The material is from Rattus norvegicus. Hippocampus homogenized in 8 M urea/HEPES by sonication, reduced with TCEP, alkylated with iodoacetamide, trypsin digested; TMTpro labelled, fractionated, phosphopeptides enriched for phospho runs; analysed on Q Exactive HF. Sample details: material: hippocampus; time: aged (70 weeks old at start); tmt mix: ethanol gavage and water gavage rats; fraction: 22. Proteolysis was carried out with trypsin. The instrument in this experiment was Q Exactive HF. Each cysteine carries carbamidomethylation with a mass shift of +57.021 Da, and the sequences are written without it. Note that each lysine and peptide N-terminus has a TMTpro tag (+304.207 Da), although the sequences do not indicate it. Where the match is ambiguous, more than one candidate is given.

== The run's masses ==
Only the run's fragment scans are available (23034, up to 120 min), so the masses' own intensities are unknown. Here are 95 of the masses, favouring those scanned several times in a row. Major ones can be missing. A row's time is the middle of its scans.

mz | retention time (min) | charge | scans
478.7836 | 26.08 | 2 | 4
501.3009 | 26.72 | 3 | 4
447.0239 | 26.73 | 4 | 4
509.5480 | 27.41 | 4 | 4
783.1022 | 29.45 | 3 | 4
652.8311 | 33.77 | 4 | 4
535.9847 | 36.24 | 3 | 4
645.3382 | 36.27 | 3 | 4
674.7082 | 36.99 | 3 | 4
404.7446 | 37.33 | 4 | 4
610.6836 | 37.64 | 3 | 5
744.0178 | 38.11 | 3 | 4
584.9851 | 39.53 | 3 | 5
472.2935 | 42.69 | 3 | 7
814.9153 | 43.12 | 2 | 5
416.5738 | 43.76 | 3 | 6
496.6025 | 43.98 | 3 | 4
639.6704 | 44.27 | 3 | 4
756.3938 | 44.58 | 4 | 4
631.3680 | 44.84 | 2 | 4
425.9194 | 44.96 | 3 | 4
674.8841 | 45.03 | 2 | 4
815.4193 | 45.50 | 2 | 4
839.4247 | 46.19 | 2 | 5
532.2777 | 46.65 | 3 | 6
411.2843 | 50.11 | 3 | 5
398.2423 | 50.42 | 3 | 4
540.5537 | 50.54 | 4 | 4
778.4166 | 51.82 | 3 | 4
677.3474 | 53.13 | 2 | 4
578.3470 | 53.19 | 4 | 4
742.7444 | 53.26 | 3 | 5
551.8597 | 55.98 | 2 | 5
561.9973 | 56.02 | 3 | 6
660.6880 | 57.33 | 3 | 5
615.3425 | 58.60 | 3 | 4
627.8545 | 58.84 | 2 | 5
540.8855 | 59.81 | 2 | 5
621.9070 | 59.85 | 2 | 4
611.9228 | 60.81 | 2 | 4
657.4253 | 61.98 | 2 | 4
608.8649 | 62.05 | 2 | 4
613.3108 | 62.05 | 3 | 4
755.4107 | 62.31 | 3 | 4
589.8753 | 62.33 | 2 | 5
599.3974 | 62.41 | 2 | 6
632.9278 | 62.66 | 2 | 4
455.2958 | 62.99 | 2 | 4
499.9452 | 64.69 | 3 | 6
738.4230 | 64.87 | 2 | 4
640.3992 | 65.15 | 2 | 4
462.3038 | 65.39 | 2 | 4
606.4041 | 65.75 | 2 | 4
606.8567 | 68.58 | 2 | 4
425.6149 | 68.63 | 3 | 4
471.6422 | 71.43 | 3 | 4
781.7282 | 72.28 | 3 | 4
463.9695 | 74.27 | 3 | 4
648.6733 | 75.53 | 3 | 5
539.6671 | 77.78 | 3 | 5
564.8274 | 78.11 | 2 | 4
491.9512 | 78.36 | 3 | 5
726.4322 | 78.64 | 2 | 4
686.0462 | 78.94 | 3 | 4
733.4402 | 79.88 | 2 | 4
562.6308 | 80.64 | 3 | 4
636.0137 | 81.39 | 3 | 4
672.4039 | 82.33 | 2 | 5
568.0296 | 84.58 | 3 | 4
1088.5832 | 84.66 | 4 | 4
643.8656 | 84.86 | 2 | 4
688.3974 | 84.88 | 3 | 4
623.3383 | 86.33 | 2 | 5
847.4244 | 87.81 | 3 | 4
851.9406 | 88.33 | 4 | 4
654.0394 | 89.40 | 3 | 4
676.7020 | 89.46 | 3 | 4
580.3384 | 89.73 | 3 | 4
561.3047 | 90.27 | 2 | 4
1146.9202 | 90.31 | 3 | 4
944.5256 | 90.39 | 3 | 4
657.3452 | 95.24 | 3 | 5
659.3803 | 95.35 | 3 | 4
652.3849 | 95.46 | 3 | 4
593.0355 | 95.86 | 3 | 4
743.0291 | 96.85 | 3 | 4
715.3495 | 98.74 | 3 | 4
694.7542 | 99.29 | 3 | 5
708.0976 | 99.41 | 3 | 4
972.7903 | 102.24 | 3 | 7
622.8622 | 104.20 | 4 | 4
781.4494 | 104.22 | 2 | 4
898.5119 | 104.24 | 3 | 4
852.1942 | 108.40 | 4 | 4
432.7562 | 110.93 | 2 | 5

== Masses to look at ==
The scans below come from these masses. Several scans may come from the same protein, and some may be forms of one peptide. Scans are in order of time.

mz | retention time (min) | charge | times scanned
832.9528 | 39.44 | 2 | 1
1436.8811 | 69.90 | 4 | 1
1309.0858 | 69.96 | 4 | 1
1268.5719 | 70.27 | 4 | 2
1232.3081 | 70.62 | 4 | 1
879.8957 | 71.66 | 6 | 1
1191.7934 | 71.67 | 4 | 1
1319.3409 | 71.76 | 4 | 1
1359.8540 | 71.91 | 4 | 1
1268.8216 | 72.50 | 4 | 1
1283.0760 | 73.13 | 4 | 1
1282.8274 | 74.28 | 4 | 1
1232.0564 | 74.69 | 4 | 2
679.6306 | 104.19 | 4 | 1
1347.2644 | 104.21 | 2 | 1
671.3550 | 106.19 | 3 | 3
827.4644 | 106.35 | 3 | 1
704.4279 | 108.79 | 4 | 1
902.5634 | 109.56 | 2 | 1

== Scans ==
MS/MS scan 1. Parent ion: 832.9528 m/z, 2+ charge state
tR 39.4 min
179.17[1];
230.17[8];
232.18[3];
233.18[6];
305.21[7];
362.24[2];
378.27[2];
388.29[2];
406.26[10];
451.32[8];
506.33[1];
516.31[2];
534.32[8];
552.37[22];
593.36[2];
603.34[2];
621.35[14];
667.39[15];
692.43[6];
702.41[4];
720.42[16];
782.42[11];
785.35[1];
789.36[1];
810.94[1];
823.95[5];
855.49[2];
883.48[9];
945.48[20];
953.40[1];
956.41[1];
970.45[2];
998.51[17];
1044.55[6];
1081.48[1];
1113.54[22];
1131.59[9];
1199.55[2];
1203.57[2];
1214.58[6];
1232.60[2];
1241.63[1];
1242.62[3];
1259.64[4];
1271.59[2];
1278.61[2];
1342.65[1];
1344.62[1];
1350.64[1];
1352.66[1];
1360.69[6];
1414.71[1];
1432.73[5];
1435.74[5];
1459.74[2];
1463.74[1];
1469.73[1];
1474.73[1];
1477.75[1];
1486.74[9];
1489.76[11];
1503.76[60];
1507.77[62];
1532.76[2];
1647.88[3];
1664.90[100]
Best match: TQSVYDDTK (confidence 99%)
From: Excitatory amino acid transporter 2 (Slc1a2, P31596)
Ions assigned: 305.21 intact tag, 378.27 a1, 406.26 b1, 451.32 y1, 506.33 a2, 516.31 b2-H2O, 534.32 b2, 552.37 y2, 593.36 a3, 603.34 b3-H2O, 621.35 b3, 667.39 y3, 692.43 a4, 702.41 b4-H2O, 720.42 b4, 782.42 y4, 823.95 precursor-H2O^2, 855.49 a5, 883.48 b5, 945.48 y5, 998.51 b6, 1044.55 y6, 1113.54 b7, 1131.59 y7, 1214.58 b8, 1241.63 y8-H2O, 1242.62 y8-NH3, 1259.64 y8, 1664.90 precursor

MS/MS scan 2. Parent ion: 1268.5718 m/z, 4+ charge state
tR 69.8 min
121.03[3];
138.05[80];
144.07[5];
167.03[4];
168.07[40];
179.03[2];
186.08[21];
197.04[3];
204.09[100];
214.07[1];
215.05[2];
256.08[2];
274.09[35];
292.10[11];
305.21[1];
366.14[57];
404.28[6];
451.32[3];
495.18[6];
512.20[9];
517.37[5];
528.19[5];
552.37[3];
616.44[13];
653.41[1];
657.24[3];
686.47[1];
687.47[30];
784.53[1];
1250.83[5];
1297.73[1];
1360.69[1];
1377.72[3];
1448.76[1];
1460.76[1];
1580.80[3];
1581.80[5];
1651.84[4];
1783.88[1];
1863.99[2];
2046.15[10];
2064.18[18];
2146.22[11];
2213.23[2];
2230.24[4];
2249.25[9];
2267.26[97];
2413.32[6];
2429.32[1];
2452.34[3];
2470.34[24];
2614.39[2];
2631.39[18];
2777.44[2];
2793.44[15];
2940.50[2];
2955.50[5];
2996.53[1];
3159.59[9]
Best match: VLVAPPSEEAN[Glycan:HexNAc5Hex6Fuc1NeuAc3]TTK (confidence 90%)
From: Excitatory amino acid transporter 2 (Slc1a2, P31596)
Ions assigned: 138.05 HexNAc fragment oxonium, 144.07 HexNAc fragment oxonium, 168.07 HexNAc-2H2O oxonium, 186.08 HexNAc-H2O oxonium, 204.09 HexNAc oxonium, 274.09 NeuAc-H2O oxonium, 292.10 NeuAc oxonium, 305.21 intact tag, 366.14 HexHexNAc oxonium, 404.28 b1, 451.32 y1, 512.20 HexHexNAcFuc oxonium, 517.37 b2, 528.19 Hex2HexNAc oxonium, 552.37 y2, 616.44 b3, 653.41 y3, 657.24 HexHexNAcNeuAc oxonium, 687.47 b4, 784.53 b5, 1297.73 b10, 1360.69 y10-NH3, 1377.72 y10, 1448.76 y11, 2064.18 Y0, 2267.26 Y1, 2413.32 Y1+Fuc, 2470.34 Y2

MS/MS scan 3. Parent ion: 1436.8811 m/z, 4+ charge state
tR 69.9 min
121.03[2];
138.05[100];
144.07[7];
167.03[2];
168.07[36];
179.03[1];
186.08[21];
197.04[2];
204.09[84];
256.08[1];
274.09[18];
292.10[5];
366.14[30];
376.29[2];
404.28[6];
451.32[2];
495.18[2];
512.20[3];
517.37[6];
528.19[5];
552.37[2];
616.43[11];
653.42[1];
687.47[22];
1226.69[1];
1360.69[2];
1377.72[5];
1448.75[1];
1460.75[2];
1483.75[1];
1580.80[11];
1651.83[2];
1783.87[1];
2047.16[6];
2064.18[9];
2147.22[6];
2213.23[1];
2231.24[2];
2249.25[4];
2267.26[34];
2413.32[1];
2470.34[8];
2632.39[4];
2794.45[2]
Best match: VLVAPPSEEANTTK plus an N-glycan near 3680 Da; its composition is open (confidence 90%)
From: Excitatory amino acid transporter 2 (Slc1a2, P31596)
Ions assigned: 138.05 HexNAc fragment oxonium, 144.07 HexNAc fragment oxonium, 168.07 HexNAc-2H2O oxonium, 186.08 HexNAc-H2O oxonium, 204.09 HexNAc oxonium, 274.09 NeuAc-H2O oxonium, 292.10 NeuAc oxonium, 366.14 HexHexNAc oxonium, 376.29 a1, 404.28 b1, 451.32 y1, 512.20 HexHexNAcFuc oxonium, 517.37 b2, 528.19 Hex2HexNAc oxonium, 552.37 y2, 616.43 b3, 653.42 y3, 687.47 b4, 1226.69 b9, 1360.69 y10-NH3, 1377.72 y10, 1448.75 y11, 2064.18 Y0, 2267.26 Y1, 2413.32 Y1+Fuc, 2470.34 Y2, 2632.39 Y3, 2794.45 Y4

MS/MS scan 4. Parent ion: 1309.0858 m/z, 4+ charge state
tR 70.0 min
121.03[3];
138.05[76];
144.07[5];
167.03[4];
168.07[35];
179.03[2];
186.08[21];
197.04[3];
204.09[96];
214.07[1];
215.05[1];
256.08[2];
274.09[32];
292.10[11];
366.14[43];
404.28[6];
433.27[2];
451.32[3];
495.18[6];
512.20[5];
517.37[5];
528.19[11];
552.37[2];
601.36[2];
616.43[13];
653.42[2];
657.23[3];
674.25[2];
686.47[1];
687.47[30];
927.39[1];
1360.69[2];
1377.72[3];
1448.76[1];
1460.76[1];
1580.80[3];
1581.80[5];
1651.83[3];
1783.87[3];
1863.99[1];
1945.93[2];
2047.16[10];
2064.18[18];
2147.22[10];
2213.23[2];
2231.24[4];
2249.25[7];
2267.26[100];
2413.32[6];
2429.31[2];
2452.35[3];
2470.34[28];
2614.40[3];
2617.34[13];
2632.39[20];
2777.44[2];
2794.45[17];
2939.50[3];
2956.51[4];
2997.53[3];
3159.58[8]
Best match: VLVAPPSEEAN[Glycan:HexNAc5Hex7Fuc1NeuAc3]TTK (confidence 90%)
From: Excitatory amino acid transporter 2 (Slc1a2, P31596)
Ions assigned: 138.05 HexNAc fragment oxonium, 144.07 HexNAc fragment oxonium, 168.07 HexNAc-2H2O oxonium, 186.08 HexNAc-H2O oxonium, 204.09 HexNAc oxonium, 274.09 NeuAc-H2O oxonium, 292.10 NeuAc oxonium, 366.14 HexHexNAc oxonium, 404.28 b1, 451.32 y1, 512.20 HexHexNAcFuc oxonium, 517.37 b2, 528.19 Hex2HexNAc oxonium, 552.37 y2, 616.43 b3, 653.42 y3, 657.23 HexHexNAcNeuAc oxonium, 687.47 b4, 1360.69 y10-NH3, 1377.72 y10, 1448.76 y11, 2064.18 Y0, 2267.26 Y1, 2413.32 Y1+Fuc, 2470.34 Y2, 2632.39 Y3, 2794.45 Y4, 2956.51 Y5

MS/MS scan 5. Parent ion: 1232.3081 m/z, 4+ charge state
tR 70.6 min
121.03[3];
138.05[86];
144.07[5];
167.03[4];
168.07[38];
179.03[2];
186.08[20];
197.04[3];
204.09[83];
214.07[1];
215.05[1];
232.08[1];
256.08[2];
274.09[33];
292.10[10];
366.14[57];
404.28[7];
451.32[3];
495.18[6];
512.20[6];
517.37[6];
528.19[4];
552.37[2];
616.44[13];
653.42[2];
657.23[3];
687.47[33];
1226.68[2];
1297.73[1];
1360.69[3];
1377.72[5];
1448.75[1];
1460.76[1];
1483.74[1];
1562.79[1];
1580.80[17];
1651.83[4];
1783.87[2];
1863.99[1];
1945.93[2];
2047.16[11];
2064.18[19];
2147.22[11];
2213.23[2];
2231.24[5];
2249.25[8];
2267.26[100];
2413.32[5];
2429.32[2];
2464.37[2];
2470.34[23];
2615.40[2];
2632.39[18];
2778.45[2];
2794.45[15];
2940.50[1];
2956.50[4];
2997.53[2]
Best match: VLVAPPSEEANTTK plus an N-glycan near 2862 Da; its composition is open (confidence 90%)
From: Excitatory amino acid transporter 2 (Slc1a2, P31596)
Ions assigned: 138.05 HexNAc fragment oxonium, 144.07 HexNAc fragment oxonium, 168.07 HexNAc-2H2O oxonium, 186.08 HexNAc-H2O oxonium, 204.09 HexNAc oxonium, 274.09 NeuAc-H2O oxonium, 292.10 NeuAc oxonium, 366.14 HexHexNAc oxonium, 404.28 b1, 451.32 y1, 512.20 HexHexNAcFuc oxonium, 517.37 b2, 528.19 Hex2HexNAc oxonium, 552.37 y2, 616.44 b3, 653.42 y3, 657.23 HexHexNAcNeuAc oxonium, 687.47 b4, 1297.73 b10, 1360.69 y10-NH3, 1377.72 y10, 1448.75 y11, 2064.18 Y0, 2267.26 Y1, 2413.32 Y1+Fuc, 2470.34 Y2, 2632.39 Y3, 2794.45 Y4, 2956.50 Y5

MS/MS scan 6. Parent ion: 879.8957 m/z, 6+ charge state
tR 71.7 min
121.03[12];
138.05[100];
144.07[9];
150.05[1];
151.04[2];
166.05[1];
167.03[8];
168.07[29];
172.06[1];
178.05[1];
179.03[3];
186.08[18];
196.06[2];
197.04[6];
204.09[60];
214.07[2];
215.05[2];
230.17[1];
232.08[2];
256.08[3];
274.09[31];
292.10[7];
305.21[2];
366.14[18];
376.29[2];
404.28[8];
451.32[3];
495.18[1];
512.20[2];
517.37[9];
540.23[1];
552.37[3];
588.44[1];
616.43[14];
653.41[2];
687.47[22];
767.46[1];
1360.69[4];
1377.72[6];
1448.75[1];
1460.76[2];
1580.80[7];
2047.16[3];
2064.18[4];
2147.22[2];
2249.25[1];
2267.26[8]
Best match: VLVAPPSEEAN[Glycan:HexNAc6Hex6Fuc1NeuAc3]TTK (confidence 90%)
From: Excitatory amino acid transporter 2 (Slc1a2, P31596)
Ions assigned: 138.05 HexNAc fragment oxonium, 144.07 HexNAc fragment oxonium, 168.07 HexNAc-2H2O oxonium, 186.08 HexNAc-H2O oxonium, 204.09 HexNAc oxonium, 274.09 NeuAc-H2O oxonium, 292.10 NeuAc oxonium, 305.21 intact tag, 366.14 HexHexNAc oxonium, 376.29 a1, 404.28 b1, 451.32 y1, 512.20 HexHexNAcFuc oxonium, 517.37 b2, 540.23 internal PPSEE, 552.37 y2, 588.44 a3, 616.43 b3, 653.41 y3, 687.47 b4, 767.46 y4, 1360.69 y10-NH3, 1377.72 y10, 1448.75 y11, 2064.18 Y0, 2267.26 Y1

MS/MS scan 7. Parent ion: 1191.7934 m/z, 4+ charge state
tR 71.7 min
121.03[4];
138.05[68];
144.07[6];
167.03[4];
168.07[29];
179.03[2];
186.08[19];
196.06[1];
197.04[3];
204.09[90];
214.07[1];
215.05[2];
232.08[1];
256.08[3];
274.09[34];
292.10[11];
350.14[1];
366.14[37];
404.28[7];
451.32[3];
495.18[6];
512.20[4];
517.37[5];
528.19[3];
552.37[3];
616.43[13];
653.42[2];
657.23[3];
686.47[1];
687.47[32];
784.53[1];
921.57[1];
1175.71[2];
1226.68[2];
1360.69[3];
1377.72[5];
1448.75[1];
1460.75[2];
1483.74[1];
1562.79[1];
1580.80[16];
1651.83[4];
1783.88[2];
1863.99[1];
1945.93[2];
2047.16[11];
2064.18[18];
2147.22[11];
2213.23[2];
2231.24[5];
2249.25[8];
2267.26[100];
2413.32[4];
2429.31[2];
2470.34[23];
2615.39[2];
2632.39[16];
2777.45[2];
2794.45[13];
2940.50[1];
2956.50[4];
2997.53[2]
Best match: VLVAPPSEEANTTK plus an N-glycan near 2700 Da; its composition is open (confidence 90%)
From: Excitatory amino acid transporter 2 (Slc1a2, P31596)
Ions assigned: 138.05 HexNAc fragment oxonium, 144.07 HexNAc fragment oxonium, 168.07 HexNAc-2H2O oxonium, 186.08 HexNAc-H2O oxonium, 204.09 HexNAc oxonium, 274.09 NeuAc-H2O oxonium, 292.10 NeuAc oxonium, 366.14 HexHexNAc oxonium, 404.28 b1, 451.32 y1, 512.20 HexHexNAcFuc oxonium, 517.37 b2, 528.19 Hex2HexNAc oxonium, 552.37 y2, 616.43 b3, 653.42 y3, 657.23 HexHexNAcNeuAc oxonium, 687.47 b4, 784.53 b5, 1226.68 b9, 1360.69 y10-NH3, 1377.72 y10, 1448.75 y11, 2064.18 Y0, 2267.26 Y1, 2413.32 Y1+Fuc, 2470.34 Y2, 2632.39 Y3, 2794.45 Y4, 2956.50 Y5

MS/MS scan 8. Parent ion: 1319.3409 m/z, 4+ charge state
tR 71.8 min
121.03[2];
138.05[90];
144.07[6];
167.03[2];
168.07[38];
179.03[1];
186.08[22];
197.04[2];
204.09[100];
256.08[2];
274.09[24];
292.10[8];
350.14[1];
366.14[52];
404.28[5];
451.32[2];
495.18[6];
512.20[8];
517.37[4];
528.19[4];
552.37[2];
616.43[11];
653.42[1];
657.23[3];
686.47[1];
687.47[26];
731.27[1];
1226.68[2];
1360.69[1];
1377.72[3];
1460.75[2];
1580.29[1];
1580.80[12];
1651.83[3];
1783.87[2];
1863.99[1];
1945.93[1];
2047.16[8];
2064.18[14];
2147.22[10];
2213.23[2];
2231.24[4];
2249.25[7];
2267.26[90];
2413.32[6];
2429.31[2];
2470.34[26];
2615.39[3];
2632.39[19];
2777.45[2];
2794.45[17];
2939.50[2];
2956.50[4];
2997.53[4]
Best match: VLVAPPSEEAN[Glycan:HexNAc6Hex6Fuc1NeuAc3]TTK (confidence 90%)
From: Excitatory amino acid transporter 2 (Slc1a2, P31596)
Ions assigned: 138.05 HexNAc fragment oxonium, 144.07 HexNAc fragment oxonium, 168.07 HexNAc-2H2O oxonium, 186.08 HexNAc-H2O oxonium, 204.09 HexNAc oxonium, 274.09 NeuAc-H2O oxonium, 292.10 NeuAc oxonium, 366.14 HexHexNAc oxonium, 404.28 b1, 451.32 y1, 512.20 HexHexNAcFuc oxonium, 517.37 b2, 528.19 Hex2HexNAc oxonium, 552.37 y2, 616.43 b3, 653.42 y3, 657.23 HexHexNAcNeuAc oxonium, 687.47 b4, 1360.69 y10-NH3, 1377.72 y10, 2064.18 Y0, 2267.26 Y1, 2413.32 Y1+Fuc, 2470.34 Y2, 2632.39 Y3, 2794.45 Y4, 2956.50 Y5

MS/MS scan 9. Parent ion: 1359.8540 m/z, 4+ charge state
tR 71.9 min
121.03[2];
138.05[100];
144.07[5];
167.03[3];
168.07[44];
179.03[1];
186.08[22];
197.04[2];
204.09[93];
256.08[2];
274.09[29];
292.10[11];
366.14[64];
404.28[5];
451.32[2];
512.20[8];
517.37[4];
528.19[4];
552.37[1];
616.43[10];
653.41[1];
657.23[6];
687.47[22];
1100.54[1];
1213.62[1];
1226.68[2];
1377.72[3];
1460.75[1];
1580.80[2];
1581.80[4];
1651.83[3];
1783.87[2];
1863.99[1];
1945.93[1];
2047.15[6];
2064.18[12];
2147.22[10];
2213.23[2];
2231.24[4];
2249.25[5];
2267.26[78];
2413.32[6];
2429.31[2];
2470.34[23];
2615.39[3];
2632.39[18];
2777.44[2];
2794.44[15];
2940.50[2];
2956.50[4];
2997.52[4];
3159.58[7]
Best match: VLVAPPSEEAN[Glycan:HexNAc6Hex7Fuc1NeuAc3]TTK (confidence 90%)
From: Excitatory amino acid transporter 2 (Slc1a2, P31596)
Ions assigned: 138.05 HexNAc fragment oxonium, 144.07 HexNAc fragment oxonium, 168.07 HexNAc-2H2O oxonium, 186.08 HexNAc-H2O oxonium, 204.09 HexNAc oxonium, 274.09 NeuAc-H2O oxonium, 292.10 NeuAc oxonium, 366.14 HexHexNAc oxonium, 404.28 b1, 451.32 y1, 512.20 HexHexNAcFuc oxonium, 517.37 b2, 528.19 Hex2HexNAc oxonium, 552.37 y2, 616.43 b3, 653.41 y3, 657.23 HexHexNAcNeuAc oxonium, 687.47 b4, 1377.72 y10, 2064.18 Y0, 2267.26 Y1, 2413.32 Y1+Fuc, 2470.34 Y2, 2632.39 Y3, 2794.44 Y4, 2956.50 Y5

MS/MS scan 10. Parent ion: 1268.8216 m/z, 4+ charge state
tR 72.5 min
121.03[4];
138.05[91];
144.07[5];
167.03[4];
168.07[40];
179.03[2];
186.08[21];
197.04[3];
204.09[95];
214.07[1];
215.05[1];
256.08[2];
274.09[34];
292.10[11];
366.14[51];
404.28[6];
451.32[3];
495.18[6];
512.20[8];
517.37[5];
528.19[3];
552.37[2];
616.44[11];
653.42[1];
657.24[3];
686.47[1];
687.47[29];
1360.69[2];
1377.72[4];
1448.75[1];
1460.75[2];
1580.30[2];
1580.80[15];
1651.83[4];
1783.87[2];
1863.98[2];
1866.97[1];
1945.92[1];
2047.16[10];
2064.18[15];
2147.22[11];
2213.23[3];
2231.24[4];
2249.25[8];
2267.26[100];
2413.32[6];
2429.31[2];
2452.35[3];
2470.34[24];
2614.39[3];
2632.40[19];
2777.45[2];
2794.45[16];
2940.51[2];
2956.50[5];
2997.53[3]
Best match: VLVAPPSEEAN[Glycan:HexNAc5Hex6Fuc1NeuAc3]TTK picked at isotope +1 (confidence 90%)
From: Excitatory amino acid transporter 2 (Slc1a2, P31596)
Ions assigned: 138.05 HexNAc fragment oxonium, 144.07 HexNAc fragment oxonium, 168.07 HexNAc-2H2O oxonium, 186.08 HexNAc-H2O oxonium, 204.09 HexNAc oxonium, 274.09 NeuAc-H2O oxonium, 292.10 NeuAc oxonium, 366.14 HexHexNAc oxonium, 404.28 b1, 451.32 y1, 512.20 HexHexNAcFuc oxonium, 517.37 b2, 528.19 Hex2HexNAc oxonium, 552.37 y2, 616.44 b3, 653.42 y3, 657.24 HexHexNAcNeuAc oxonium, 687.47 b4, 1360.69 y10-NH3, 1377.72 y10, 1448.75 y11, 2064.18 Y0, 2267.26 Y1, 2413.32 Y1+Fuc, 2470.34 Y2, 2632.40 Y3, 2794.45 Y4, 2956.50 Y5

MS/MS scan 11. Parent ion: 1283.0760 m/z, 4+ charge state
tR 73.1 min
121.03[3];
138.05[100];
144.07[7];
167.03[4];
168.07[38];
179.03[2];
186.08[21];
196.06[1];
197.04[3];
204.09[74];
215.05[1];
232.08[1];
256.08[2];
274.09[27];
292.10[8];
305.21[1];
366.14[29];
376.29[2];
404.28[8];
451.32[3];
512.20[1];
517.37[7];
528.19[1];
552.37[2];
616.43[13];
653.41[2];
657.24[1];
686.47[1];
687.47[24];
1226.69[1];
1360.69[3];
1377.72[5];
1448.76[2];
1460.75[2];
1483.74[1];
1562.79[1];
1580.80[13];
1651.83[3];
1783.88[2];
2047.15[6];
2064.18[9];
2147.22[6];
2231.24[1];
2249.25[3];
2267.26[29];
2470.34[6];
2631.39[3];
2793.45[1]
Best match: VLVAPPSEEANTTK carrying about 3065 Da of N-glycan of unsettled composition (confidence 90%)
From: Excitatory amino acid transporter 2 (Slc1a2, P31596)
Ions assigned: 138.05 HexNAc fragment oxonium, 144.07 HexNAc fragment oxonium, 168.07 HexNAc-2H2O oxonium, 186.08 HexNAc-H2O oxonium, 204.09 HexNAc oxonium, 274.09 NeuAc-H2O oxonium, 292.10 NeuAc oxonium, 305.21 intact tag, 366.14 HexHexNAc oxonium, 376.29 a1, 404.28 b1, 451.32 y1, 512.20 HexHexNAcFuc oxonium, 517.37 b2, 528.19 Hex2HexNAc oxonium, 552.37 y2, 616.43 b3, 653.41 y3, 657.24 HexHexNAcNeuAc oxonium, 687.47 b4, 1226.69 b9, 1360.69 y10-NH3, 1377.72 y10, 1448.76 y11, 2064.18 Y0, 2267.26 Y1, 2470.34 Y2

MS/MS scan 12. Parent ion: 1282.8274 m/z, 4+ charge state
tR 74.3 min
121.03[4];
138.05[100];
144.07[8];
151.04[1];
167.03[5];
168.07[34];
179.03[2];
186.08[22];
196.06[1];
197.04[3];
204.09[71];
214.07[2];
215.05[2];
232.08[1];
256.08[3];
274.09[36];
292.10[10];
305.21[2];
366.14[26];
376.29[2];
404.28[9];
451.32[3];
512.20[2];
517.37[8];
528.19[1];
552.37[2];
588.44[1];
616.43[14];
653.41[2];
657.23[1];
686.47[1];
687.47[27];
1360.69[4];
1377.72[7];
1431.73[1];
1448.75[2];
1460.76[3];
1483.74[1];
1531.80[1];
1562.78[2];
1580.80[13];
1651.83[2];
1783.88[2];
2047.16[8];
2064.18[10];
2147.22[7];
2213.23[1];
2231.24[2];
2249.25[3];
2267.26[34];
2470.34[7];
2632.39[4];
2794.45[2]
Best match: VLVAPPSEEANTTK, glycosylated (about 3064 Da of glycan, composition uncertain) (confidence 90%)
From: Excitatory amino acid transporter 2 (Slc1a2, P31596)
Ions assigned: 138.05 HexNAc fragment oxonium, 144.07 HexNAc fragment oxonium, 168.07 HexNAc-2H2O oxonium, 186.08 HexNAc-H2O oxonium, 204.09 HexNAc oxonium, 274.09 NeuAc-H2O oxonium, 292.10 NeuAc oxonium, 305.21 intact tag, 366.14 HexHexNAc oxonium, 376.29 a1, 404.28 b1, 451.32 y1, 517.37 b2, 528.19 Hex2HexNAc oxonium, 552.37 y2, 588.44 a3, 616.43 b3, 653.41 y3, 657.23 HexHexNAcNeuAc oxonium, 687.47 b4, 1360.69 y10-NH3, 1377.72 y10, 1431.73 y11-NH3, 1448.75 y11, 2064.18 Y0, 2267.26 Y1, 2470.34 Y2, 2632.39 Y3, 2794.45 Y4

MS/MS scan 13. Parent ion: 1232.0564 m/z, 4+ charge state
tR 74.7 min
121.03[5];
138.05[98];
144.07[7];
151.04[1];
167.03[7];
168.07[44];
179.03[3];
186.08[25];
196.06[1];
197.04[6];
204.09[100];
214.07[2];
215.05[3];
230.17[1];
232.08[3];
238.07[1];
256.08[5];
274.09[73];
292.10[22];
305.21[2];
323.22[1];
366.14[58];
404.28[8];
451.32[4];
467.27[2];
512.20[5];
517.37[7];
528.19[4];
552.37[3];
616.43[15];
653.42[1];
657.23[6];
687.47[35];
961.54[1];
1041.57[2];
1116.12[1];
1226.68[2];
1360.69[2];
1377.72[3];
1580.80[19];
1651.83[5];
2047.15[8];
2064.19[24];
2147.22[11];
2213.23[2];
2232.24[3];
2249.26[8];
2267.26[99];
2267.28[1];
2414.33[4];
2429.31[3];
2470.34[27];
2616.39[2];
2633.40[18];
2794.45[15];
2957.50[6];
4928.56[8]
Best match: VLVAPPSEEANTTK carrying about 2861 Da of N-glycan of unsettled composition (confidence 90%)
From: Excitatory amino acid transporter 2 (Slc1a2, P31596)
Ions assigned: 138.05 HexNAc fragment oxonium, 144.07 HexNAc fragment oxonium, 168.07 HexNAc-2H2O oxonium, 186.08 HexNAc-H2O oxonium, 204.09 HexNAc oxonium, 274.09 NeuAc-H2O oxonium, 292.10 NeuAc oxonium, 305.21 intact tag, 366.14 HexHexNAc oxonium, 404.28 b1, 451.32 y1, 517.37 b2, 528.19 Hex2HexNAc oxonium, 552.37 y2, 616.43 b3, 653.42 y3, 657.23 HexHexNAcNeuAc oxonium, 687.47 b4, 1226.68 b9, 1360.69 y10-NH3, 1377.72 y10, 2064.19 Y0, 2267.26 Y1, 2470.34 Y2, 2794.45 Y4

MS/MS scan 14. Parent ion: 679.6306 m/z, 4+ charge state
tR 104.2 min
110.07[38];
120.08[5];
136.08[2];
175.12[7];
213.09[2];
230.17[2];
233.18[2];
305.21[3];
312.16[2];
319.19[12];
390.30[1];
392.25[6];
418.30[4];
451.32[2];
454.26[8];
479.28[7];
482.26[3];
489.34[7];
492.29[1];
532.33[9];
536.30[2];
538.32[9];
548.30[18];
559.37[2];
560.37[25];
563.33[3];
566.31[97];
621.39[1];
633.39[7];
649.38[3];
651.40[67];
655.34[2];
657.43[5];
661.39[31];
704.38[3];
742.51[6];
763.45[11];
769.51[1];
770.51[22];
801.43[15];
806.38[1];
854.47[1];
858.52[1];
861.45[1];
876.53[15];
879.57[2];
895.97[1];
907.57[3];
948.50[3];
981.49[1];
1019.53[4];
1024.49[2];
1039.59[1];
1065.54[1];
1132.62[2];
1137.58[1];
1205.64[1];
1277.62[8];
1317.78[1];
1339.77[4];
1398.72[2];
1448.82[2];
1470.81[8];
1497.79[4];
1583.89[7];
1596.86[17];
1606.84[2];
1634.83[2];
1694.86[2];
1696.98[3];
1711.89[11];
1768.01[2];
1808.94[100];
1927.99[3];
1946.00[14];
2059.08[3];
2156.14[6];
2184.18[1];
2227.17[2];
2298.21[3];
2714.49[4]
Best match: unidentified

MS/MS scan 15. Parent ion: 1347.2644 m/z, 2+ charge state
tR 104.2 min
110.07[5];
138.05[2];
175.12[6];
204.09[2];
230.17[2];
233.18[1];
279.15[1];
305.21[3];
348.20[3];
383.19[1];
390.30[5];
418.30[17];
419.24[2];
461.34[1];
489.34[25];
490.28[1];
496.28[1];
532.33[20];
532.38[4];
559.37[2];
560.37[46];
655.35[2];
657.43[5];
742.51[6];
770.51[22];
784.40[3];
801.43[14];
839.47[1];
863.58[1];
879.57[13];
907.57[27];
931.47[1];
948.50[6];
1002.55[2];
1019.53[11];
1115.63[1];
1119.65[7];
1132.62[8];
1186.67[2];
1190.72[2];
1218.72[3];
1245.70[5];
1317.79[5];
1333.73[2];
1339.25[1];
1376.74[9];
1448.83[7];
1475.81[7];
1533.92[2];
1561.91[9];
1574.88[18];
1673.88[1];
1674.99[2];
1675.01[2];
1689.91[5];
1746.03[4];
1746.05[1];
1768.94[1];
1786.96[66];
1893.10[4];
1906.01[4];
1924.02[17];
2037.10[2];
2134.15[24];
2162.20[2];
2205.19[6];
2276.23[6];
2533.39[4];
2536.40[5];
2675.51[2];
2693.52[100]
Best match: LAAPIHPDVVMLIAFPGDILMR (confidence 99%)
From: Excitatory amino acid transporter 2 (Slc1a2, P31596)
Ions assigned: 110.07 H immonium, 175.12 y1, 305.21 intact tag, 348.20 internal PIH, 383.19 internal PGDI, 390.30 a1, 418.30 b1, 419.24 y3, 461.34 a2, 489.34 b2, 496.28 internal PGDIL, 532.33 y4, 532.38 a3, 560.37 b3, 655.35 internal PDVVML, 657.43 b4, 742.51 a5, 770.51 b5, 784.40 y7-NH3, 801.43 y7, 879.57 a6, 907.57 b6, 931.47 y8-NH3, 948.50 y8, 1019.53 y9, 1119.65 b8, 1132.62 y10, 1190.72 a9, 1218.72 b9, 1245.70 y11, 1317.79 b10, 1376.74 y12, 1448.83 b11, 1475.81 y13, 1533.92 a12, 1561.91 b12, 1574.88 y14, 1674.99 b13, 1689.91 y15, 1746.03 b14, 1768.94 y16-H2O, 1786.96 y16, 1893.10 b15, 1906.01 y17-H2O, 1924.02 y17, 2037.10 y18, 2134.15 y19, 2162.20 b18, 2205.19 y20, 2276.23 y21, 2693.52 precursor

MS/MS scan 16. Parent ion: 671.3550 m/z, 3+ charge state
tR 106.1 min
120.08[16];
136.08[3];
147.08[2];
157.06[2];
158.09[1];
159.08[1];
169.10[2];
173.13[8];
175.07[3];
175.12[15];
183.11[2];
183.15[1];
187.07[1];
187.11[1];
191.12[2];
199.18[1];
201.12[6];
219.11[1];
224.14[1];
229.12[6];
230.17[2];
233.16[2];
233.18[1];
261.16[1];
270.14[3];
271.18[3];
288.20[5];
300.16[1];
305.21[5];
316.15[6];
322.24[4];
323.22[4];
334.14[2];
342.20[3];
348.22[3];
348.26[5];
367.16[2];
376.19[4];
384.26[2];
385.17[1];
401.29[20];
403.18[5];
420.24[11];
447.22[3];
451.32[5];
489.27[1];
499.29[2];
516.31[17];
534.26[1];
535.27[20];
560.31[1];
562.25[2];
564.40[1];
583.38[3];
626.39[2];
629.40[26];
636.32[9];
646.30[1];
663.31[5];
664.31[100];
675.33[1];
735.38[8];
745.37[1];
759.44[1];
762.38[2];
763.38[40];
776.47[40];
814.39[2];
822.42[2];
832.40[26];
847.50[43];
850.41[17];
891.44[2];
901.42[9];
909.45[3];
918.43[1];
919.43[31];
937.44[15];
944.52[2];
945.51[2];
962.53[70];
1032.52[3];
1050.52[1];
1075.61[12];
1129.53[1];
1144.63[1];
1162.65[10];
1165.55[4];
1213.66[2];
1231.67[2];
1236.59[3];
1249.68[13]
Best match: N[Deamidated]DEVSSLDAFLDLIR (confidence 99%)
From: Excitatory amino acid transporter 2 (Slc1a2, P31596)
Ions assigned: 120.08 F immonium, 147.08 internal SS-CO, 157.06 internal SS-H2O, 158.09 y1-NH3, 159.08 internal DA-CO, 169.10 internal VS-H2O, 173.13 internal SL-CO, 175.07 internal SS, 175.12 y1, 183.11 internal SL-H2O, 187.07 internal DA, 187.11 internal VS, 191.12 internal AF-CO, 201.12 internal SL, 219.11 internal AF, 229.12 internal EV, 233.16 internal FL-CO, 261.16 internal FL, 271.18 y2-NH3, 288.20 y2, 300.16 internal LDA, 305.21 intact tag, 316.15 internal EVS, 334.14 internal DAF, 342.20 internal LDL, 376.19 internal FLD, 384.26 y3-NH3, 401.29 y3, 403.18 internal EVSS, 420.24 b1, 447.22 internal LDAF, 489.27 internal FLDL, 499.29 y4-NH3, 516.31 y4, 535.27 b2, 629.40 y5, 636.32 a3, 646.30 b3-H2O, 664.31 b3, 735.38 a4, 745.37 b4-H2O, 759.44 y6-NH3, 763.38 b4, 776.47 y6, 822.42 a5, 832.40 b5-H2O, 847.50 y7, 850.41 b5, 909.45 a6, 919.43 b6-H2O, 937.44 b6, 944.52 y8-H2O, 945.51 y8-NH3, 962.53 y8, 1032.52 b7-H2O, 1050.52 b7, 1075.61 y9, 1144.63 y10-H2O, 1162.65 y10, 1165.55 b8, 1231.67 y11-H2O, 1236.59 b9, 1249.68 y11

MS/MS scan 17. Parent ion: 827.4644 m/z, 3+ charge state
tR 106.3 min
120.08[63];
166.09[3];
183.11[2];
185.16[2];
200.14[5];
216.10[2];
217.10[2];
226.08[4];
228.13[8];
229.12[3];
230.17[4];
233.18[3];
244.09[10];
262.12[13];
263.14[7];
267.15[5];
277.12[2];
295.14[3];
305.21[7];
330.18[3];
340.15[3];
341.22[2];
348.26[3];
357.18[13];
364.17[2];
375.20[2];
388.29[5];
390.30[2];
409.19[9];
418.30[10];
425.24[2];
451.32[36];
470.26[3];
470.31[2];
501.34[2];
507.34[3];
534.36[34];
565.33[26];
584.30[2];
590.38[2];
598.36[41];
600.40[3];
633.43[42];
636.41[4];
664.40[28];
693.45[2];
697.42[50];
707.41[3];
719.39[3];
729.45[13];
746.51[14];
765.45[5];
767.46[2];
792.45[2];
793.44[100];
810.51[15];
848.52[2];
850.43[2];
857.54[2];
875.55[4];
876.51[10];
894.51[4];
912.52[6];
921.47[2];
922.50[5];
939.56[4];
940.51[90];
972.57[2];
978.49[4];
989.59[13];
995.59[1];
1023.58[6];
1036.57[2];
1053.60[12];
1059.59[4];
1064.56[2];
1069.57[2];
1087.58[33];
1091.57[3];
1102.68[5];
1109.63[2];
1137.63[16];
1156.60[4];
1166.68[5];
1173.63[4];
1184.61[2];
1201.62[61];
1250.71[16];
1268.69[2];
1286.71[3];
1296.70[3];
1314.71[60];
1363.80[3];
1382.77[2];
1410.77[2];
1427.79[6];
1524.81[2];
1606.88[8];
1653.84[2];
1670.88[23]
Best match: LM[Oxidation]VEFFNILNEIVM[Oxidation]K (confidence 99%)
From: Excitatory amino acid transporter 2 (Slc1a2, P31596)
Ions assigned: 120.08 F immonium, 200.14 internal NI-CO, 216.10 internal NE-CO, 226.08 internal NE-H2O, 228.13 internal NI, 229.12 internal VE, 244.09 internal NE, 262.12 internal FN, 267.15 internal FF-CO, 277.12 internal EF, 295.14 internal FF, 305.21 intact tag, 341.22 internal NIL, 357.18 internal LNE, 375.20 internal FNI, 390.30 a1, 409.19 internal FFN, 418.30 b1, 451.32 y1, 470.26 internal ILNE, 501.34 b2-CH4SO, 534.36 y2-CH4SO, 565.33 b2, 598.36 y2, 600.40 b3-CH4SO, 633.43 y3-CH4SO, 636.41 a3, 664.40 b3, 697.42 y3, 729.45 b4-CH4SO, 746.51 y4-CH4SO, 765.45 a4, 793.44 b4, 810.51 y4, 875.55 y5-CH4SO, 876.51 b5-CH4SO, 912.52 a5, 922.50 b5-H2O, 939.56 y5, 940.51 b5, 989.59 y6-CH4SO, 1023.58 b6-CH4SO, 1036.57 y6-NH3, 1053.60 y6, 1059.59 a6, 1069.57 b6-H2O, 1087.58 b6, 1102.68 y7-CH4SO, 1137.63 b7-CH4SO, 1166.68 y7, 1173.63 a7, 1201.62 b7, 1250.71 b8-CH4SO, 1286.71 a8, 1296.70 b8-H2O, 1314.71 b8, 1363.80 b9-CH4SO, 1410.77 b9-NH3, 1427.79 b9, 1524.81 b10-NH3, 1606.88 b11-CH4SO, 1653.84 b11-NH3, 1670.88 b11

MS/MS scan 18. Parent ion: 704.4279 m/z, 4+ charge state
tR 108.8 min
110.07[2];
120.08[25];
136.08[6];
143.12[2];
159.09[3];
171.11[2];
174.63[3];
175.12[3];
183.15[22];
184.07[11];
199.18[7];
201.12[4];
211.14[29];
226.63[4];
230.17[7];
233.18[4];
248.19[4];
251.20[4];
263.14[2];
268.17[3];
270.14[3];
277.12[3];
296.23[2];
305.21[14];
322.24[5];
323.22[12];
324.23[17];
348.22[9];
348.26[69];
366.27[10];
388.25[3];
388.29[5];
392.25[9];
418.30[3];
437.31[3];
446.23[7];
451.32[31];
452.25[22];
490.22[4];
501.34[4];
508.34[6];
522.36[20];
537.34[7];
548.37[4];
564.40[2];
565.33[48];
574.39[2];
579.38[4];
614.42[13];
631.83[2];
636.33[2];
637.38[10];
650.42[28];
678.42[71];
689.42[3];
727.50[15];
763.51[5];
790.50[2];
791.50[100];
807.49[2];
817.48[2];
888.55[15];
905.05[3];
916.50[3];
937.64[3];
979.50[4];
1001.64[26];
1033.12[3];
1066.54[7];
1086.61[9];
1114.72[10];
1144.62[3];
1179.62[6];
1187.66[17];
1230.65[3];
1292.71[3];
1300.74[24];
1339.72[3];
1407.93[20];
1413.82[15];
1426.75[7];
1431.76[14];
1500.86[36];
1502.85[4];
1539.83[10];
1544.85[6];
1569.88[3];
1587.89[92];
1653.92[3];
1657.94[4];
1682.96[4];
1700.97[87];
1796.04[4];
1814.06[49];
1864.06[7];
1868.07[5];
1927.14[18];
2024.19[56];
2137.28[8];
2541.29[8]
Best match: unidentified

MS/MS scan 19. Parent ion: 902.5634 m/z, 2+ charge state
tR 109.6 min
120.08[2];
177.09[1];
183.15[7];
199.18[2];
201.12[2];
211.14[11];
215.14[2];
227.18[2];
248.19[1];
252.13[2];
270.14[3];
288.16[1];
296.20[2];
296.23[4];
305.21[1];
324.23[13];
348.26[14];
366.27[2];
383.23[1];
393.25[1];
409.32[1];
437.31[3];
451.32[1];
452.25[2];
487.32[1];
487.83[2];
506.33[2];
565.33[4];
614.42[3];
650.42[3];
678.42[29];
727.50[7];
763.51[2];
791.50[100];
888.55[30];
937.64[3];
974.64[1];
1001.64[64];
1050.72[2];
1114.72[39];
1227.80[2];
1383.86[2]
Best match: M[Oxidation]LILPLIISSLITG (confidence 99%)
From: Excitatory amino acid transporter 2 (Slc1a2, P31596)
Ions assigned: 177.09 y2, 183.15 internal LP-CO, 199.18 internal LI-CO, 201.12 internal IS, 211.14 internal LP, 215.14 internal IT, 227.18 internal LI, 270.14 internal ISS-H2O, 288.16 internal ISS, 305.21 intact tag, 324.23 internal ILP, 437.31 internal LILP, 452.25 b1, 565.33 b2, 614.42 b3-CH4SO, 650.42 a3, 678.42 b3, 727.50 b4-CH4SO, 763.51 a4, 791.50 b4, 888.55 b5, 937.64 b6-CH4SO, 1001.64 b6, 1050.72 b7-CH4SO, 1114.72 b7, 1227.80 b8, 1383.86 b10-H2O

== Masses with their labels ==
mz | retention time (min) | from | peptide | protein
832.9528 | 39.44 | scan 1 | TQSVYDDTK | Slc1a2
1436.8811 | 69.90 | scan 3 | VLVAPPSEEANTTK plus an N-glycan near 3680 Da; its composition is open | Slc1a2
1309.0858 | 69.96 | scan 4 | VLVAPPSEEAN[Glycan:HexNAc5Hex7Fuc1NeuAc3]TTK | Slc1a2
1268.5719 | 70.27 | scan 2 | VLVAPPSEEAN[Glycan:HexNAc5Hex6Fuc1NeuAc3]TTK | Slc1a2
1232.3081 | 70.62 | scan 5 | VLVAPPSEEANTTK with an N-glycan of about 2862 Da, composition not settled | Slc1a2
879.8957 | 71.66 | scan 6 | VLVAPPSEEAN[Glycan:HexNAc6Hex6Fuc1NeuAc3]TTK | Slc1a2
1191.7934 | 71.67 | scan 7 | VLVAPPSEEANTTK plus an N-glycan near 2700 Da; its composition is open | Slc1a2
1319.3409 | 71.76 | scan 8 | VLVAPPSEEAN[Glycan:HexNAc6Hex6Fuc1NeuAc3]TTK | Slc1a2
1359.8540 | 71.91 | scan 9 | VLVAPPSEEAN[Glycan:HexNAc6Hex7Fuc1NeuAc3]TTK | Slc1a2
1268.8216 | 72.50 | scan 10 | VLVAPPSEEAN[Glycan:HexNAc5Hex6Fuc1NeuAc3]TTK picked at isotope +1 | Slc1a2
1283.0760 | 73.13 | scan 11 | VLVAPPSEEANTTK plus an N-glycan near 3065 Da; its composition is open | Slc1a2
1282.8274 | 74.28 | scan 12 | VLVAPPSEEANTTK plus an N-glycan near 3064 Da; its composition is open | Slc1a2
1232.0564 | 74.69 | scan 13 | VLVAPPSEEANTTK, glycosylated (about 2861 Da of glycan, composition uncertain) | Slc1a2
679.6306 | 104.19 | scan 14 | unassigned | -
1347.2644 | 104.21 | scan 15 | LAAPIHPDVVMLIAFPGDILMR | Slc1a2
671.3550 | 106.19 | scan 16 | N[Deamidated]DEVSSLDAFLDLIR | Slc1a2
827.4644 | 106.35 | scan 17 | LM[Oxidation]VEFFNILNEIVM[Oxidation]K | Slc1a2
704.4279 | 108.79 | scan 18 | unassigned | -
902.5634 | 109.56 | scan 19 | M[Oxidation]LILPLIISSLITG | Slc1a2

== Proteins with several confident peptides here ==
- Scans 1, 2, 3, 4, 5, 6, 7, 8, 9, 10, 11, 12, 13, 15, 16, 17 and 19: 6 peptides of Excitatory amino acid transporter 2 (Slc1a2, P31596). These scans cover residues 66-87, 91-104, 159-173, 195-208, 264-278 and 518-526 of its 573 residues.